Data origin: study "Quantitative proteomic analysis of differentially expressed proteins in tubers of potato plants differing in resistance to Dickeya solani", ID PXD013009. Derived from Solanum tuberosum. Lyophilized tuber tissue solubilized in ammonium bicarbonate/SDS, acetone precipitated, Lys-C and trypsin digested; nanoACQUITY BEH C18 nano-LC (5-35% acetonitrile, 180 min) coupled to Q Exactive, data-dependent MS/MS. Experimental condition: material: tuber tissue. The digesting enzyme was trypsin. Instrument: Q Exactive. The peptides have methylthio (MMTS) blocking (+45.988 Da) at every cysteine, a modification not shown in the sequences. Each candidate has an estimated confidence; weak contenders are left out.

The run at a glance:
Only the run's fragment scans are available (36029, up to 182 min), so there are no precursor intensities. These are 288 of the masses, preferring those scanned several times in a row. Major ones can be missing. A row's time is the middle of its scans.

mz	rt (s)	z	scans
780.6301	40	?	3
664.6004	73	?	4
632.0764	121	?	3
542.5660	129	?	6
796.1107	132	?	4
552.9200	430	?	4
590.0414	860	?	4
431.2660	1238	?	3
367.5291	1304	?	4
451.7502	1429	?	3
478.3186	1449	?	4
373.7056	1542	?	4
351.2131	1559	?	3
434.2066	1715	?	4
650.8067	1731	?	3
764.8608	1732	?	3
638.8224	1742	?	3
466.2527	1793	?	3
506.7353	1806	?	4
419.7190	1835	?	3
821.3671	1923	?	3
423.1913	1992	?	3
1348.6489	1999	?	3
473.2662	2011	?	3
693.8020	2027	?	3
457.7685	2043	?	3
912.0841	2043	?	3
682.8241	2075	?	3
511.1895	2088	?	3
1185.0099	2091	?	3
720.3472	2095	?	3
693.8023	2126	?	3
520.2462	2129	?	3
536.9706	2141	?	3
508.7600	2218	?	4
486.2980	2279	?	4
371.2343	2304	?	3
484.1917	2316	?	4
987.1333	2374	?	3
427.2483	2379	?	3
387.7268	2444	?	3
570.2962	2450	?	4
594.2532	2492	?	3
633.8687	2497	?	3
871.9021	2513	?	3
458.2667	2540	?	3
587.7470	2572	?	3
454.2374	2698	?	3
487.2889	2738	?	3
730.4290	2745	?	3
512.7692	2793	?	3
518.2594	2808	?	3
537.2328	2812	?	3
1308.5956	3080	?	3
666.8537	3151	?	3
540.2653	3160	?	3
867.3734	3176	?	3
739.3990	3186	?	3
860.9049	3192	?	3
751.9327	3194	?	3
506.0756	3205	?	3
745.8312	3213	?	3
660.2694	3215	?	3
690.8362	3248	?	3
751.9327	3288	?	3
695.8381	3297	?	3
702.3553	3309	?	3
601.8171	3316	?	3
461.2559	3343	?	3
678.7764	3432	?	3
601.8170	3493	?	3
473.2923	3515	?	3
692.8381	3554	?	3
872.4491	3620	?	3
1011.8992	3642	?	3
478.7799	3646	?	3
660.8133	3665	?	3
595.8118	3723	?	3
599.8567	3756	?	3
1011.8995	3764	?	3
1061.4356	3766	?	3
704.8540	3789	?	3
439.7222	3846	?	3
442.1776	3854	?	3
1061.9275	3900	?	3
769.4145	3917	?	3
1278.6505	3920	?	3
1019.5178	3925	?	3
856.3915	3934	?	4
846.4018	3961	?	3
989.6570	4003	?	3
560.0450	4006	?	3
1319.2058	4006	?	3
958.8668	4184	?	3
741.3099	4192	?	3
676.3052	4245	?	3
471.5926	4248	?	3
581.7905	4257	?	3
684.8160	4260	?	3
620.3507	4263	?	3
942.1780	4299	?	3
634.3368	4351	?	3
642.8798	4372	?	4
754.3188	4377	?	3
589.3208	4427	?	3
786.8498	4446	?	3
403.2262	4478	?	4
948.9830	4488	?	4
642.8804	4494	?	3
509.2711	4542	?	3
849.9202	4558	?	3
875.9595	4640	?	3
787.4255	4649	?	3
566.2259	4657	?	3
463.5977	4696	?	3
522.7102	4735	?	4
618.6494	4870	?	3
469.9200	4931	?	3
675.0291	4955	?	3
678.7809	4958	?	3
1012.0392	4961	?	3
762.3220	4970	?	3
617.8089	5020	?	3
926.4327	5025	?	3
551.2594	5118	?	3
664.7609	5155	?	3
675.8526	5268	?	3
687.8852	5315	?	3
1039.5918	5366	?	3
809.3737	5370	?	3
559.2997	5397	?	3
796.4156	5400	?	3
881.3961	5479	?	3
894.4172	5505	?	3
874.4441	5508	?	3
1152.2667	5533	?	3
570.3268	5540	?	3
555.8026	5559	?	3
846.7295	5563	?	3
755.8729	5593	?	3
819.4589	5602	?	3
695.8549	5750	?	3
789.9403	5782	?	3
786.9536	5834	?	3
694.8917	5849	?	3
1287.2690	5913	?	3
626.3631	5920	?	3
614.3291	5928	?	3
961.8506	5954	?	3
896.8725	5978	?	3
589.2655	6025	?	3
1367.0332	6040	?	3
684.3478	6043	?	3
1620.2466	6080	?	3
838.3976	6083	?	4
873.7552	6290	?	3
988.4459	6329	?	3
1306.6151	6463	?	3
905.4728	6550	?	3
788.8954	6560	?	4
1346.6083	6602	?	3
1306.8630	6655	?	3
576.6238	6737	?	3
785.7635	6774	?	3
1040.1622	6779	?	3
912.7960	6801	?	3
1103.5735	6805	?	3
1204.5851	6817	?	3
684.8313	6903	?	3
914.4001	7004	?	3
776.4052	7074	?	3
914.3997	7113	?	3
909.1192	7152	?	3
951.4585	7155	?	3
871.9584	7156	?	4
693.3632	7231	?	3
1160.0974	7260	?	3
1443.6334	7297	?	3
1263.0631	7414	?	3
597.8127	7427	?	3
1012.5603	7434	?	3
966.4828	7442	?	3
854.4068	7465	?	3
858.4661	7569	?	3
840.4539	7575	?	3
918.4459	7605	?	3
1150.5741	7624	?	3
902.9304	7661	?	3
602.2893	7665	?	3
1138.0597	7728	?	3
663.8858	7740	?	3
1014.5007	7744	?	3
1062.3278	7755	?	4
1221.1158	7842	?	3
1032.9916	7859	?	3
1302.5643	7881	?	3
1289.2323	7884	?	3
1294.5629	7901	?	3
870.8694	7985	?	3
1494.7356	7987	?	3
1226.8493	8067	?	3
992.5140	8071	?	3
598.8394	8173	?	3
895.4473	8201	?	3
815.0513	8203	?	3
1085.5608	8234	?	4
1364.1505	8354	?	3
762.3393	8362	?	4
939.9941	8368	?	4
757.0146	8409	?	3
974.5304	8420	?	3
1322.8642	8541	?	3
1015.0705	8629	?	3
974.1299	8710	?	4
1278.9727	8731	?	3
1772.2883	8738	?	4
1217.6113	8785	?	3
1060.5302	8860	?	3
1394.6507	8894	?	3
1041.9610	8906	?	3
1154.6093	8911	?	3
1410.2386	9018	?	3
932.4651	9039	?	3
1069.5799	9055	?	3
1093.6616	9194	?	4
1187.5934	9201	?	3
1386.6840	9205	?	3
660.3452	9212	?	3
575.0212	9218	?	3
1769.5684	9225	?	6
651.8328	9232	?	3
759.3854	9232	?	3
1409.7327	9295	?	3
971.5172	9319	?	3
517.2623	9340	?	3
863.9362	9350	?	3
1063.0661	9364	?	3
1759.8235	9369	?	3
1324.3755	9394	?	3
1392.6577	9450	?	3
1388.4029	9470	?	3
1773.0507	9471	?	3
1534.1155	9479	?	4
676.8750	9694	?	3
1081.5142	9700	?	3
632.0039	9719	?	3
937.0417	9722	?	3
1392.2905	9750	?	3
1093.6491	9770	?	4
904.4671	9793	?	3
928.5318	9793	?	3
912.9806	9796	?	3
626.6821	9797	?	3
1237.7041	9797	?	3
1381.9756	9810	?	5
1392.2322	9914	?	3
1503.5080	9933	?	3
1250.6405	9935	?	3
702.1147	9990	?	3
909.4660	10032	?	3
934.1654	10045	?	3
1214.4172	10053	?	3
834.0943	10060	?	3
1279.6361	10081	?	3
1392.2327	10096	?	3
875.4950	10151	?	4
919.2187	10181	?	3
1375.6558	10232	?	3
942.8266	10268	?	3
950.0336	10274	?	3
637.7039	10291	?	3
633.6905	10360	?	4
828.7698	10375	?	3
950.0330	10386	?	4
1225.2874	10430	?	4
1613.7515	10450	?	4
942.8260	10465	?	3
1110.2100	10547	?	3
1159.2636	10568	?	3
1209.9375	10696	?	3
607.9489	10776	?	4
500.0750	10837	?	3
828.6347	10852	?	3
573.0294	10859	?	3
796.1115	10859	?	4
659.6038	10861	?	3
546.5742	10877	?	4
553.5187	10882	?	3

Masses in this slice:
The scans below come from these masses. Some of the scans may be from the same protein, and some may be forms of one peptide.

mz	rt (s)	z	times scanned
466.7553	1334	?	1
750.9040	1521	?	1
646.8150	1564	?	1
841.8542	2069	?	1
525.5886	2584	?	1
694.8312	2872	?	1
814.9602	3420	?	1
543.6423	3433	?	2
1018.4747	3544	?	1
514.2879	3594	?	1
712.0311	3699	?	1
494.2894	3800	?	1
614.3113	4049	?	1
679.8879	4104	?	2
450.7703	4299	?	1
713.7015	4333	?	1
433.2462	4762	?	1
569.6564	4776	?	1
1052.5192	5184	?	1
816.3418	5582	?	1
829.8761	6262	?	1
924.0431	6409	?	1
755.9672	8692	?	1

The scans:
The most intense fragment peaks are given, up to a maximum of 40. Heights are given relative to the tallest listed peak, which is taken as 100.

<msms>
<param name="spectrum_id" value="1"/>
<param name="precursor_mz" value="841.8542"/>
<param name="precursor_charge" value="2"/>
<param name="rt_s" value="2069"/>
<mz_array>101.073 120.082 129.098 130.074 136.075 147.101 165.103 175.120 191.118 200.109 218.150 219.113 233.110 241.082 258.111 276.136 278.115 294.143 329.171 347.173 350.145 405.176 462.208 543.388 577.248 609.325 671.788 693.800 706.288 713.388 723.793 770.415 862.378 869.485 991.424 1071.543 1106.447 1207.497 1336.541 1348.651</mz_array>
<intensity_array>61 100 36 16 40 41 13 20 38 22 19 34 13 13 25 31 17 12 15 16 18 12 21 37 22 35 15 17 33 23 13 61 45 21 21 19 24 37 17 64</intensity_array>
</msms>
Match: FAQETDEGVEDDEAK 99%
Annotation:
- immonium F, 120.082
- a2+, 191.118
- y2+, 218.150
- b2+, 219.113
- b3+, 347.173
- y5+, 577.248
- y6+, 706.288
- y13-H2O++, 723.793
- y8+, 862.378
- y9+, 991.424
- y11+, 1207.497
- b12+, 1336.541

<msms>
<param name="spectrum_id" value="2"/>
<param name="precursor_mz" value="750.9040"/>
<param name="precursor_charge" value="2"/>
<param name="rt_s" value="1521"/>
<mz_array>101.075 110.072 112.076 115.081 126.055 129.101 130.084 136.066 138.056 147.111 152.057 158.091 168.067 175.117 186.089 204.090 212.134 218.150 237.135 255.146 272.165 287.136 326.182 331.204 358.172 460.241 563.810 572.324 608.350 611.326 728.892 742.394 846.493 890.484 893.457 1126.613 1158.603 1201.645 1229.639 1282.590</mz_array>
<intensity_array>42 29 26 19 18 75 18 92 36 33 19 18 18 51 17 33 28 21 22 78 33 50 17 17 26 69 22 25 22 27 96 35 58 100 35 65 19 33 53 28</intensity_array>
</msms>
Match: TGQAPRPAGGPPAAPR 90%
Annotation:
- y1-NH3+, 158.091
- y1+, 175.117
- internal GQ, 186.089
- y2-NH3+, 255.146
- b3+, 287.136
- y3-NH3+, 326.182
- b4+, 358.172
- y12-NH3++, 563.810
- y12++, 572.324
- y6+, 608.350
- b6+, 611.326
- precursor-NH3++, 742.394
- y10+, 890.484
- b10+, 893.457
- y12-NH3+, 1126.613
- b13+, 1158.603
- a14+, 1201.645
- b14+, 1229.639

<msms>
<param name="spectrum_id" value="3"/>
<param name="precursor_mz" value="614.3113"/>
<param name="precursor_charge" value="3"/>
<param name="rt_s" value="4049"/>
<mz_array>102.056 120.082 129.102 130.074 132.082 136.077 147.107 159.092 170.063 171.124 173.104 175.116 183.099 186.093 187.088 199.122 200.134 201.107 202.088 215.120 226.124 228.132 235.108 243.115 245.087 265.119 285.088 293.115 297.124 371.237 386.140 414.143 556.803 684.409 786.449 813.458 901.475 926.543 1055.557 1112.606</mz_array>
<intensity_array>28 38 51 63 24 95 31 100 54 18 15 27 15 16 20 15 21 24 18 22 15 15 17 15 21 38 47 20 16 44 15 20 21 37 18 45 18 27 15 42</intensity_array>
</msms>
Match: WDEANLGEIEANKPVR 90%
Annotation:
- immonium W, 159.092
- y1+, 175.116
- y3+, 371.237
- y10++, 556.803
- y6+, 684.409
- y7+, 813.458
- y8+, 926.543
- y9+, 1055.557
- y10+, 1112.606

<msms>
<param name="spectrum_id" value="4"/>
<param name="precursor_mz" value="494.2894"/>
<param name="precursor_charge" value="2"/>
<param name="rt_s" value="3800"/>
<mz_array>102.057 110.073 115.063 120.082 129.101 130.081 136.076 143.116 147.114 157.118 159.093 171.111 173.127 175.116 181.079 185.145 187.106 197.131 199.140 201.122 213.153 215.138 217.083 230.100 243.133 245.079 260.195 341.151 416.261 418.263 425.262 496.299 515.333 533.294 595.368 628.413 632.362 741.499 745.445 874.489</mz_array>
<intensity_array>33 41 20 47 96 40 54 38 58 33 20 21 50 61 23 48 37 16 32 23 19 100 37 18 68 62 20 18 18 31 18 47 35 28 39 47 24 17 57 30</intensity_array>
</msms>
Match: IELVDGTIK 99%
Annotation:
- y1-H2O+, 129.101
- y1+, 147.114
- y4-NH3++, 201.122
- a2+, 215.138
- b2+, 243.133
- y2+, 260.195
- y4+, 418.263
- y5+, 533.294
- y6+, 632.362
- y7+, 745.445
- y8+, 874.489

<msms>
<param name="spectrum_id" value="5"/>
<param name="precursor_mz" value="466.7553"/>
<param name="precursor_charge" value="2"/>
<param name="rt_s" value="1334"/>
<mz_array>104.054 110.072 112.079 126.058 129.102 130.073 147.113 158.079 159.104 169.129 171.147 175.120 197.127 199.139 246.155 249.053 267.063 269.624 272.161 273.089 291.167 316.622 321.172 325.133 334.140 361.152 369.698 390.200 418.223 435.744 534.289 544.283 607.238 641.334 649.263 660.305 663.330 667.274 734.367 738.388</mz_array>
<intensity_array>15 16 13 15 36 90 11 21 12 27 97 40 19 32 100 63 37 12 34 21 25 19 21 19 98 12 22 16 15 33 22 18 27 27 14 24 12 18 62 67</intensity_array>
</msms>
Match: VVAEGSVGSK 95%
Annotation:
- y1-H2O+, 129.102
- y1+, 147.113
- a2+, 171.147
- y3+, 291.167
- y6+, 534.289
- y7+, 663.330
- y8+, 734.367

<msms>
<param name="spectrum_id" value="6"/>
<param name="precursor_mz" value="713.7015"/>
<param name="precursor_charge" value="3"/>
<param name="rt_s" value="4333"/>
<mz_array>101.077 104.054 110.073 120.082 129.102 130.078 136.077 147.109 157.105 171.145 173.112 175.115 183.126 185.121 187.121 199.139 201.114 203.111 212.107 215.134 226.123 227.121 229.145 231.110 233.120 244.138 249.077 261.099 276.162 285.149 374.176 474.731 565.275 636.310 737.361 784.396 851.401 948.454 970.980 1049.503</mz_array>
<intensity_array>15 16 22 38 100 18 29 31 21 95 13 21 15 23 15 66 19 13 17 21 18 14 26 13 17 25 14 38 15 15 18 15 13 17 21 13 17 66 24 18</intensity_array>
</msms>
Match: VVMELFKDKTPNTAENFR 90%
Annotation:
- immonium M, 104.054
- immonium F, 120.082
- internal MEL, 374.176
- y8++, 474.731
- y4+, 565.275
- y5+, 636.310
- y6+, 737.361
- y13++, 784.396
- y7+, 851.401
- y8+, 948.454
- y16++, 970.980
- y9+, 1049.503

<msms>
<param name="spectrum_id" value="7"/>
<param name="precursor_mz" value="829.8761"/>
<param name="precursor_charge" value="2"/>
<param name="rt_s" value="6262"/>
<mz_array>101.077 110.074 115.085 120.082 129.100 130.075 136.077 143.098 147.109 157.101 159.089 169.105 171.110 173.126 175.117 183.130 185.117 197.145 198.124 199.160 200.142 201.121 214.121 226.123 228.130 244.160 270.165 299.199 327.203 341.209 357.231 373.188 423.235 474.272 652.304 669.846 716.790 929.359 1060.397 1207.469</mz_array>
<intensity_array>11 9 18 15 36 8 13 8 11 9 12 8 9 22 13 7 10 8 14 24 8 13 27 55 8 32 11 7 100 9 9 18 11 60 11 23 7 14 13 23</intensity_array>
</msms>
Match: IIPQFMCQGGDFTR 90%
Annotation:
- immonium F, 120.082
- y1+, 175.117
- y3+, 423.235
- y6+, 652.304
- y12++, 716.790
- y8+, 929.359
- y9+, 1060.397
- y10+, 1207.469

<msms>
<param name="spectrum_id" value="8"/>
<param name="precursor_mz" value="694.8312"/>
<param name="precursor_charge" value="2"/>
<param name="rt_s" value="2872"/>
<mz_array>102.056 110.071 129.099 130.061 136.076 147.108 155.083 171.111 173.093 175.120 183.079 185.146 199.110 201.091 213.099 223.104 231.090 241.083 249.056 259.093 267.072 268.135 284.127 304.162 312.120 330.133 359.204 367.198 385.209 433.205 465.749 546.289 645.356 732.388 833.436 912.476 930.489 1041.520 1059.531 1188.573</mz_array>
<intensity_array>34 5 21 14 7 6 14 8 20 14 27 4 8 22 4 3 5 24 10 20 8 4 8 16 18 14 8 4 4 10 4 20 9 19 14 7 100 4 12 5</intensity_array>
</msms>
Match: EAEEPTSVIEER 99%
Annotation:
- a1+, 102.056
- a2+, 173.093
- y1+, 175.120
- b2-H2O+, 183.079
- internal PT, 199.110
- b2+, 201.091
- internal EE-H2O, 241.083
- internal EE, 259.093
- y2+, 304.162
- b3-H2O+, 312.120
- b3+, 330.133
- internal PTSV, 385.209
- y3+, 433.205
- y8++, 465.749
- y4+, 546.289
- y5+, 645.356
- y6+, 732.388
- y7+, 833.436
- y8-H2O+, 912.476
- y8+, 930.489
- y9-H2O+, 1041.520
- y9+, 1059.531
- y10+, 1188.573

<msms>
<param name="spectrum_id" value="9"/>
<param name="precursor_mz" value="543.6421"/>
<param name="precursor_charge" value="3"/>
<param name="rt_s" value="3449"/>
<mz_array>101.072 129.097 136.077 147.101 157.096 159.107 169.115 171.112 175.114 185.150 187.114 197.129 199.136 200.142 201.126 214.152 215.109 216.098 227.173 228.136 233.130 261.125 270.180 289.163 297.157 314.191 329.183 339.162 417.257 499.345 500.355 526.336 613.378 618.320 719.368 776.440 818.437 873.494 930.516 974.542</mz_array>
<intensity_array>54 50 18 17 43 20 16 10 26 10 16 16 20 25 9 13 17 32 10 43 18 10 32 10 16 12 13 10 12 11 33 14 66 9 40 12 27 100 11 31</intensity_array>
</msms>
Match: VSQINITPYPVKGGR 90%
Annotation:
- immonium Q, 101.072
- immonium Y, 136.077
- y3+, 289.163
- b3-H2O+, 297.157
- internal SQI, 329.183
- y4+, 417.257
- y6+, 613.378
- y7+, 776.440
- y8+, 873.494
- y9+, 974.542

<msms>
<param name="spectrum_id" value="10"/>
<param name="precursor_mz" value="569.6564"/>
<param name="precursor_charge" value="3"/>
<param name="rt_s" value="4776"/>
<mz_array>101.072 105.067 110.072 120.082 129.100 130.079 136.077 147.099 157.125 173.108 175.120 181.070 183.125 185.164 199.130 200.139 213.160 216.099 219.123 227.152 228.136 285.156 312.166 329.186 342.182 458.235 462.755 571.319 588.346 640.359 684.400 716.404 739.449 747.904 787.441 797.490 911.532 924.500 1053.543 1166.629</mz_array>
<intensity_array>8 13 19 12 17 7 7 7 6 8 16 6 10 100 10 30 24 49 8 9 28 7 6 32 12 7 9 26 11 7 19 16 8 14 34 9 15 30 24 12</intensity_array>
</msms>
Match: LVSQLLEHAQTQLAR 99%
Annotation:
- immonium H, 110.072
- y1+, 175.120
- a2+, 185.164
- b2+, 213.160
- internal SQ, 216.099
- y8++, 462.755
- y5-NH3+, 571.319
- y5+, 588.346
- y11++, 640.359
- y6+, 716.404
- y13++, 747.904
- y7+, 787.441
- y8+, 924.500
- y9+, 1053.543
- y10+, 1166.629

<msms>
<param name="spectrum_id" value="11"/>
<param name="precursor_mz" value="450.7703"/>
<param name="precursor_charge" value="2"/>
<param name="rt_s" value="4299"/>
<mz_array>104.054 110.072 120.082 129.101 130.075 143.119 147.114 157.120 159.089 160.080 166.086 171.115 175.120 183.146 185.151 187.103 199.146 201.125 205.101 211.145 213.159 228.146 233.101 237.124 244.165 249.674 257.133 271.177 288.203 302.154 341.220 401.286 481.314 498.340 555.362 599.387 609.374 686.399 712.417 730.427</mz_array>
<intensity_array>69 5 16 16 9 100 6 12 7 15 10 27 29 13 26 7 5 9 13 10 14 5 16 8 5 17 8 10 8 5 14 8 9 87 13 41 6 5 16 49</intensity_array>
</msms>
Match: GLMTPIIR 99%
Annotation:
- immonium M, 104.054
- a2+, 143.119
- b2+, 171.115
- y1+, 175.120
- internal PI, 211.145
- y4++, 249.674
- y2-NH3+, 271.177
- y2+, 288.203
- b3+, 302.154
- y3+, 401.286
- y4-NH3+, 481.314
- y4+, 498.340
- y5+, 599.387
- y6-H2O+, 712.417
- y6+, 730.427

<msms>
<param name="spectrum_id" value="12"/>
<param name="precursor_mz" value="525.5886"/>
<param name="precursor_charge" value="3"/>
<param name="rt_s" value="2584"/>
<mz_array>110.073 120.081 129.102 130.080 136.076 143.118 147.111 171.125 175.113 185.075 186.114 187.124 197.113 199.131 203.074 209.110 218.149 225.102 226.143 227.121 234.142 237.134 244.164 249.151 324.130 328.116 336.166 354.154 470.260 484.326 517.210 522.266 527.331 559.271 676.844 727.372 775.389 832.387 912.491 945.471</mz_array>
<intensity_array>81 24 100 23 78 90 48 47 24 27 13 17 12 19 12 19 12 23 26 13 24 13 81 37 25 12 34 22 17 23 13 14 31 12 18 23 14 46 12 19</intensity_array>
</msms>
Match: IYESHIGMSSPEPK 90%
Annotation:
- immonium H, 110.073
- y1-H2O+, 129.102
- immonium Y, 136.076
- y1+, 147.111
- y4-NH3++, 227.121
- y2+, 244.164
- y4+, 470.260
- y8+, 832.387
- y9+, 945.471

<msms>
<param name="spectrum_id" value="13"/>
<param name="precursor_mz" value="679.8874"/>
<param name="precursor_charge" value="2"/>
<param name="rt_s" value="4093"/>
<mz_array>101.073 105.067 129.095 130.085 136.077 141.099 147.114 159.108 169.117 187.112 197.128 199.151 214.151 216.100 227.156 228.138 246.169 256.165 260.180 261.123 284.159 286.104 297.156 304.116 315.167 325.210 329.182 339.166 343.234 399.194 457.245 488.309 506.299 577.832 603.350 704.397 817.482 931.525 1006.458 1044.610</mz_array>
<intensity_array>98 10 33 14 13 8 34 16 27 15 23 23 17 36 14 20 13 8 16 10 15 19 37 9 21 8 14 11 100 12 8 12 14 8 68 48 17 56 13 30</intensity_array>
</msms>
Relative to scan 9, the neutral mass is about 270.14 Da lighter. Moved by the same mass: that scan's y4+ to 147.114 (y1+ here), y6+ to 343.234 (y3+ here), y7+ to 506.299 (y4+ here), y8+ to 603.350 (y5+ here), y9+ to 704.397 (y6+ here).
Match: VSQINITPYPVK 99%
Annotation:
- immonium Q, 101.073
- y1-NH3+, 130.085
- immonium Y, 136.077
- y1+, 147.114
- internal PV, 197.128
- internal SQ, 216.100
- internal PY, 261.123
- b3-H2O+, 297.156
- b3+, 315.167
- internal SQI, 329.182
- y3+, 343.234
- internal PYPV, 457.245
- y4+, 506.299
- y10-H2O++, 577.832
- y5+, 603.350
- y6+, 704.397
- y7+, 817.482
- y8+, 931.525
- y9+, 1044.610

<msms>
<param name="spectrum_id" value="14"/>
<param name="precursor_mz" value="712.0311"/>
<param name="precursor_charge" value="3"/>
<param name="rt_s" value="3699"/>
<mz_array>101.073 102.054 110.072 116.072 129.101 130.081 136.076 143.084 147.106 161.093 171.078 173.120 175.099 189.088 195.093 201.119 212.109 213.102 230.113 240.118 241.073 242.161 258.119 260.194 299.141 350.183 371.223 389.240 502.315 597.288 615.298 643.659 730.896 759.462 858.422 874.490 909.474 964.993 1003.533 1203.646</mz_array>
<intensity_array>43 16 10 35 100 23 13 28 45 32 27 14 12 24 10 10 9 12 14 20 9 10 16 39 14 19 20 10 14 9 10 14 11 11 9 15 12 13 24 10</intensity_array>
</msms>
Match: STQEEVKETVEDEKIELK 99%
Annotation:
- immonium E, 102.054
- y1-H2O+, 129.101
- a2+, 161.093
- b2-H2O+, 171.078
- b2+, 189.088
- y2+, 260.194
- y3+, 389.240
- y12++, 730.896
- y6+, 759.462
- y7+, 874.490
- y15++, 909.474
- y16-NH3++, 964.993
- y8+, 1003.533
- y10+, 1203.646

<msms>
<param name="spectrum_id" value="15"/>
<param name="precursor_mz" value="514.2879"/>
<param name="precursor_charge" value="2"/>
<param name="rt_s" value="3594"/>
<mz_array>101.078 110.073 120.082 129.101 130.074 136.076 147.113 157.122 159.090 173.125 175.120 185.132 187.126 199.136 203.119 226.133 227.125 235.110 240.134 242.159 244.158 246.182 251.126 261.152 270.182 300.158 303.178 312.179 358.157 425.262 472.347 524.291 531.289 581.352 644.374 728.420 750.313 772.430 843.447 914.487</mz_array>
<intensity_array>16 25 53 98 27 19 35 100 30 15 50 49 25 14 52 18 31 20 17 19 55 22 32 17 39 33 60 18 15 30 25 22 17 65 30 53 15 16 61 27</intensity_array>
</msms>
Match: LADFGVLHR 99%
Annotation:
- immonium H, 110.073
- immonium F, 120.082
- y1+, 175.120
- b2+, 185.132
- internal GVL, 270.182
- b3+, 300.158
- y2+, 312.179
- y3+, 425.262
- y5+, 581.352
- y6+, 728.420
- y7+, 843.447
- y8+, 914.487

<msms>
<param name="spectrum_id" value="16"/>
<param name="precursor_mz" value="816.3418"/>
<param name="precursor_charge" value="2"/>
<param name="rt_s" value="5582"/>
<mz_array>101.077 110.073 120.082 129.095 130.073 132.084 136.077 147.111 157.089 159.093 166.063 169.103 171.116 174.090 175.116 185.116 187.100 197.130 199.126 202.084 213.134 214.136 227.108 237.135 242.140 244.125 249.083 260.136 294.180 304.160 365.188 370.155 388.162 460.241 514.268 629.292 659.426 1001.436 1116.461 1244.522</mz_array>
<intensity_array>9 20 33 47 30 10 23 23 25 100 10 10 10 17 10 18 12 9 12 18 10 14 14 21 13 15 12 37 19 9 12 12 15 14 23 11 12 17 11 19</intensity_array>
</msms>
Match: NSWGADWGEDGYFK 99%
Annotation:
- immonium F, 120.082
- immonium Y, 136.077
- y1+, 147.111
- immonium W, 159.093
- a2+, 174.090
- b2+, 202.084
- y2+, 294.180
- b3-H2O+, 370.155
- b3+, 388.162
- y4+, 514.268
- y5+, 629.292
- y8+, 1001.436
- y9+, 1116.461
- y11+, 1244.522

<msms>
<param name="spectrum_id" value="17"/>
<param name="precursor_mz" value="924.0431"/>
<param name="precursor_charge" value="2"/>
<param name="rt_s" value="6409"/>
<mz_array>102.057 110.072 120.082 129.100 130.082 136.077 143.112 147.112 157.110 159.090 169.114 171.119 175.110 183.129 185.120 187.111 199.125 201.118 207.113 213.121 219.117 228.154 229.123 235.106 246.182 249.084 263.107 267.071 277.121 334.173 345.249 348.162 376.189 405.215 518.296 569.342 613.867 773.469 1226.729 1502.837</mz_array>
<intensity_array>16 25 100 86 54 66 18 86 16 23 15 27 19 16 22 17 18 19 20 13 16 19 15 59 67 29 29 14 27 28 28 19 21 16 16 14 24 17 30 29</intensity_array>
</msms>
Match: YAVALVRPVSVAFEVVK 99%
Annotation:
- immonium E, 102.057
- immonium F, 120.082
- immonium Y, 136.077
- y1+, 147.112
- a2+, 207.113
- b2+, 235.106
- y2+, 246.182
- internal FE, 277.121
- b3+, 334.173
- y3+, 345.249
- internal FEV, 376.189
- b4+, 405.215
- b5+, 518.296
- b11-H2O++, 569.342
- b12++, 613.867
- b7+, 773.469
- b12+, 1226.729
- b14+, 1502.837

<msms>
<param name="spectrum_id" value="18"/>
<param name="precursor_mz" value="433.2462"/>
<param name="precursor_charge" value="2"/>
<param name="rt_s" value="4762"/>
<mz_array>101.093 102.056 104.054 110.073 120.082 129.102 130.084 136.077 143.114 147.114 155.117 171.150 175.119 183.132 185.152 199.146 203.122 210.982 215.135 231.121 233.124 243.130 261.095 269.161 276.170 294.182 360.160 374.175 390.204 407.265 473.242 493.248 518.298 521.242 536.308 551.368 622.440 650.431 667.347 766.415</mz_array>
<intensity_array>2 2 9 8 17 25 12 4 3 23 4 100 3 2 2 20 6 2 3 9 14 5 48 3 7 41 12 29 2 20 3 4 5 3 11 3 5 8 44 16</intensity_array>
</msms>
Match: VVMELFK 99%
Annotation:
- immonium E, 102.056
- immonium M, 104.054
- immonium F, 120.082
- y1-H2O+, 129.102
- y1+, 147.114
- a2+, 171.150
- b2+, 199.146
- y2-H2O+, 276.170
- y2+, 294.182
- internal VME, 360.160
- internal MEL, 374.175
- internal ELF, 390.204
- y3+, 407.265
- internal VMEL, 473.242
- y4-H2O+, 518.298
- internal MELF, 521.242
- y4+, 536.308
- y5+, 667.347
- y6+, 766.415

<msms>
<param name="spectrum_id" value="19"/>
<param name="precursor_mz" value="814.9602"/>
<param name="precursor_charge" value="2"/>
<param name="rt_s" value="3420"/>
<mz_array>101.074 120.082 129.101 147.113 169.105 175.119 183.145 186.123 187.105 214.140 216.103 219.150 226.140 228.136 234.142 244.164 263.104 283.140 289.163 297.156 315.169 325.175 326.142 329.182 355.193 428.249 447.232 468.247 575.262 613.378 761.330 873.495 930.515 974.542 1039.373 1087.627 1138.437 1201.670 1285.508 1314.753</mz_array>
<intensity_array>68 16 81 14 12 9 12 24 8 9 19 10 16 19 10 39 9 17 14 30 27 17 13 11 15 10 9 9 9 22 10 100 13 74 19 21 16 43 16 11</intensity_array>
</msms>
Same neutral mass as scan 9, at another charge and at about the same time. Shared peaks include scan 9's y3+, y6+, y8+ and y9+.
Match: VSQINITPYPVKGGR 99%
Annotation:
- y1+, 175.119
- internal KG, 186.123
- b2+, 187.105
- internal IN, 228.136
- y3+, 289.163
- b3-H2O+, 297.156
- b3+, 315.169
- internal SQI, 329.182
- b4+, 428.249
- y6+, 613.378
- y8+, 873.495
- y9+, 974.542
- y10+, 1087.627
- y11+, 1201.670
- y12+, 1314.753

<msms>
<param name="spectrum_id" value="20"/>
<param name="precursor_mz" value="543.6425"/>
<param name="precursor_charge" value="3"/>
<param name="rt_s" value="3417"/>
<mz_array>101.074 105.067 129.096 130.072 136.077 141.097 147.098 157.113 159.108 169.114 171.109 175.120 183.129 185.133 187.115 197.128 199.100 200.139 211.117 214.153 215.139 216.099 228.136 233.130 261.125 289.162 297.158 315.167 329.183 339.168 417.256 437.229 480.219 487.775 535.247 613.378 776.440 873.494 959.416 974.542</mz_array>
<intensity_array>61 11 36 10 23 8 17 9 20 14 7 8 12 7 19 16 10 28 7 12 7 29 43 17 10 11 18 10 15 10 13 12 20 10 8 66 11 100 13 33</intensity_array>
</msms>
Same neutral mass as scan 19, in a different charge state and at about the same time. Recurring here: that scan's b3+, y1+, y3+, y6+, y8+ and y9+.
Match: VSQINITPYPVKGGR 99%
Annotation:
- immonium Y, 136.077
- y1+, 175.120
- y3+, 289.162
- b3-H2O+, 297.158
- b3+, 315.167
- internal SQI, 329.183
- y4+, 417.256
- y9++, 487.775
- y6+, 613.378
- y7+, 776.440
- y8+, 873.494
- y9+, 974.542

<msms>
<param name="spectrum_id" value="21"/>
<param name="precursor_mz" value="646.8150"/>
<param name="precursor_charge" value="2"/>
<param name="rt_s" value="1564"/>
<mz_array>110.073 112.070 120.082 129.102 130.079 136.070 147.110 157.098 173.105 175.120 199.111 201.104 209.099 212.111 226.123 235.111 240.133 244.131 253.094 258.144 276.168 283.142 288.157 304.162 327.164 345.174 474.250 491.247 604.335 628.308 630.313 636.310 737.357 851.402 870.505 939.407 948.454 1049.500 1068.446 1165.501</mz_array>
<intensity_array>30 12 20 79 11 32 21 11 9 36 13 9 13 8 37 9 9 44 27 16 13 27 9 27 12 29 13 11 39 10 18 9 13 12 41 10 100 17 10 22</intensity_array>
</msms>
Compared with scan 6, this peptide measures about 846.47 Da lighter. Shared peaks include that scan's y5+, y6+, y7+, y8+ and y9+.
Match: DKTPNTAENFR 99%
Annotation:
- immonium F, 120.082
- y1+, 175.120
- b2+, 244.131
- b3-H2O+, 327.164
- b3+, 345.174
- y5+, 636.310
- y6+, 737.357
- y7+, 851.402
- y8+, 948.454
- y9+, 1049.500

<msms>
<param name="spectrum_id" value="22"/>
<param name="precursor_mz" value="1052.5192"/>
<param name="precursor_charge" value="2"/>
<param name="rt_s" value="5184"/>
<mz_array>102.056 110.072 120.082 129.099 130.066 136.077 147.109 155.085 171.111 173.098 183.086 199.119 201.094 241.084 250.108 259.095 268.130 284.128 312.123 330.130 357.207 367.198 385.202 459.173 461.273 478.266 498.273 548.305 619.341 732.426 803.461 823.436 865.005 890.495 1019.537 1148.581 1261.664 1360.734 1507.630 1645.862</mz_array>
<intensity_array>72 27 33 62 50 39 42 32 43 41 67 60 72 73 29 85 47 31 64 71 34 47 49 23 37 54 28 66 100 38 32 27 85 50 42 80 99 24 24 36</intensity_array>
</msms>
Match: EAEEPTSVIEESAIASSNLK 98%
Annotation:
- a1+, 102.056
- internal EE-H2O, 241.084
- internal EE, 259.095
- b3-H2O+, 312.123
- b3+, 330.130
- b4+, 459.173
- y4+, 461.273
- y5+, 548.305
- y6+, 619.341
- y7+, 732.426
- y8+, 803.461
- y16++, 823.436
- y9+, 890.495
- y10+, 1019.537
- y11+, 1148.581
- y12+, 1261.664
- y13+, 1360.734
- y16+, 1645.862

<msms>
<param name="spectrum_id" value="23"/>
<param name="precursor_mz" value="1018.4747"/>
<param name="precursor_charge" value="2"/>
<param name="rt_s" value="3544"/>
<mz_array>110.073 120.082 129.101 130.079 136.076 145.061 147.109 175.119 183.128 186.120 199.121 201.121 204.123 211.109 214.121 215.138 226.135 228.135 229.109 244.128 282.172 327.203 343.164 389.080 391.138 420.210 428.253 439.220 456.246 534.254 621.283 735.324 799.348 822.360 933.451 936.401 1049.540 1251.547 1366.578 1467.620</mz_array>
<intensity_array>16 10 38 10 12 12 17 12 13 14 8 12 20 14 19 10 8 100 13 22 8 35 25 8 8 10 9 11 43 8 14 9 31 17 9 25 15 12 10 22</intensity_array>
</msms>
Match: INVEITDSDINSNSNSEGK 99%
Annotation:
- y1-H2O+, 129.101
- b2-NH3+, 211.109
- internal NV, 214.121
- internal IT, 215.138
- b2+, 228.135
- b3+, 327.203
- internal NVE, 343.164
- y4+, 420.210
- a4+, 428.253
- b4-NH3+, 439.220
- b4+, 456.246
- y5+, 534.254
- y6+, 621.283
- y7+, 735.324
- y8+, 822.360
- y9+, 936.401
- y12+, 1251.547
- y13+, 1366.578
- y14+, 1467.620

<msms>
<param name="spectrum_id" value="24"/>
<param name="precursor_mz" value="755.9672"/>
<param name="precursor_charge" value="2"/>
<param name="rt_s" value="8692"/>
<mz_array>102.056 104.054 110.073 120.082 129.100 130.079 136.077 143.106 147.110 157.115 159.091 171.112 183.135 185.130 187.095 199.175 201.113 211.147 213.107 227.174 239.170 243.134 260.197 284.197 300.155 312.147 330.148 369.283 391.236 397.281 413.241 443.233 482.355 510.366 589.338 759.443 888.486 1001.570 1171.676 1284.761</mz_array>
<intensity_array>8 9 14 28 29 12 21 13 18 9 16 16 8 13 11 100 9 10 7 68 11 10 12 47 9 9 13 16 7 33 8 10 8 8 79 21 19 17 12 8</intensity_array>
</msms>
Match: IILGLLEGIPTMLK 99%
Annotation:
- immonium E, 102.056
- immonium M, 104.054
- b2+, 227.174
- y2+, 260.197
- internal ILG, 284.197
- internal LEG, 300.155
- internal PTM, 330.148
- a4+, 369.283
- y3+, 391.236
- b4+, 397.281
- internal GLLE, 413.241
- internal IPTM, 443.233
- b5+, 510.366
- y5+, 589.338
- y7+, 759.443
- y8+, 888.486
- y9+, 1001.570
- y11+, 1171.676
- y12+, 1284.761

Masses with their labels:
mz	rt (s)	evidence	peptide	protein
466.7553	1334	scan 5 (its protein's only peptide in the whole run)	VVAEGSVGSK	CBM20 domain-containing protein (A0ABQ7TQQ2) (rests on one peptide)
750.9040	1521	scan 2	TGQAPRPAGGPPAAPR	40S ribosomal protein S26 (A0ABQ7UM30)
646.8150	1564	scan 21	DKTPNTAENFR	Peptidyl-prolyl cis-trans isomerase (A0ABQ7W7V7)
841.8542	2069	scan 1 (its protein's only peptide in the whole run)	FAQETDEGVEDDEAK	RWD domain-containing protein (A0ABQ7VGJ8) (rests on one peptide)
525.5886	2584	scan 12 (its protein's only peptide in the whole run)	IYESHIGMSSPEPK	SBE II (rests on one peptide)
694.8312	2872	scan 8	EAEEPTSVIEER	AIG1-type G domain-containing protein (A0ABQ7TYG5)
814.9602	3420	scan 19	VSQINITPYPVKGGR	ML domain protein (M1BX50)
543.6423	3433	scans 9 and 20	VSQINITPYPVKGGR	ML domain protein (M1BX50)
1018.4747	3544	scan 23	INVEITDSDINSNSNSEGK	AIG1-type G domain-containing protein (A0ABQ7TYG5)
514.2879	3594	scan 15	LADFGVLHR	threonine--tRNA ligase (A0ABQ7UWS1)
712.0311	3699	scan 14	STQEEVKETVEDEKIELK	AIG1-type G domain-containing protein (A0ABQ7TYG5)
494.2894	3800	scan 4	IELVDGTIK	threonine--tRNA ligase (A0ABQ7UWS1)
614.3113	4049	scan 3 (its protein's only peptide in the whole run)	WDEANLGEIEANKPVR	Protein phosphatase inhibitor 2 containing protein (A0ABQ7VCV1) (rests on one peptide)
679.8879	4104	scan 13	VSQINITPYPVK	ML domain protein (M1BX50)
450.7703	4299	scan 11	GLMTPIIR	Dihydrolipoamide acetyltransferase component of pyruvate dehydrogenase complex (A0ABQ7WAA5)
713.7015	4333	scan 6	VVMELFKDKTPNTAENFR	Peptidyl-prolyl cis-trans isomerase (A0ABQ7W7V7)
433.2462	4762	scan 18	VVMELFK	Peptidyl-prolyl cis-trans isomerase (A0ABQ7W7V7)
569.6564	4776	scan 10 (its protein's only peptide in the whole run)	LVSQLLEHAQTQLAR	Eukaryotic translation initiation factor 3 subunit E (A0ABQ7WJT5) (rests on one peptide)
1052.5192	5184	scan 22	EAEEPTSVIEESAIASSNLK	AIG1-type G domain-containing protein (A0ABQ7TYG5)
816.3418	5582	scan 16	NSWGADWGEDGYFK	Cysteine proteinase 3 (A0AAU6W8Q1)
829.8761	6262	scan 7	IIPQFMCQGGDFTR	Peptidyl-prolyl cis-trans isomerase (A0ABQ7W7V7)
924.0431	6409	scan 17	YAVALVRPVSVAFEVVK	Cysteine proteinase 3 (A0AAU6W8Q1)
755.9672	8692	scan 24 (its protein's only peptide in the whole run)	IILGLLEGIPTMLK	peptidylprolyl isomerase (A0ABQ7W470) (rests on one peptide)

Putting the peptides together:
- Scans 4 and 15: 2 peptides of threonine--tRNA ligase (KY290_026545, A0ABQ7UWS1). These scans cover residues 55-63 and 406-414 of its 687 residues.
- Scans 6, 7, 18 and 21: 4 peptides of Peptidyl-prolyl cis-trans isomerase (KY290_007318, A0ABQ7W7V7). These scans cover residues 21-38 and 64-77 of its 175 residues.
- Scans 8, 14, 22 and 23: 4 peptides of AIG1-type G domain-containing protein (KY290_038469, A0ABQ7TYG5). These scans cover residues 37-55, 200-217, 293-312 and 373-384 of its 1471 residues.
- Scans 9, 13, 19 and 20: 2 peptides of ML domain protein (M1BX50). These scans cover residues 41-55 of its 157 residues.
- Scans 16 and 17: 2 peptides of Cysteine proteinase 3 (A0AAU6W8Q1). These scans cover residues 263-279 and 323-336 of its 356 residues.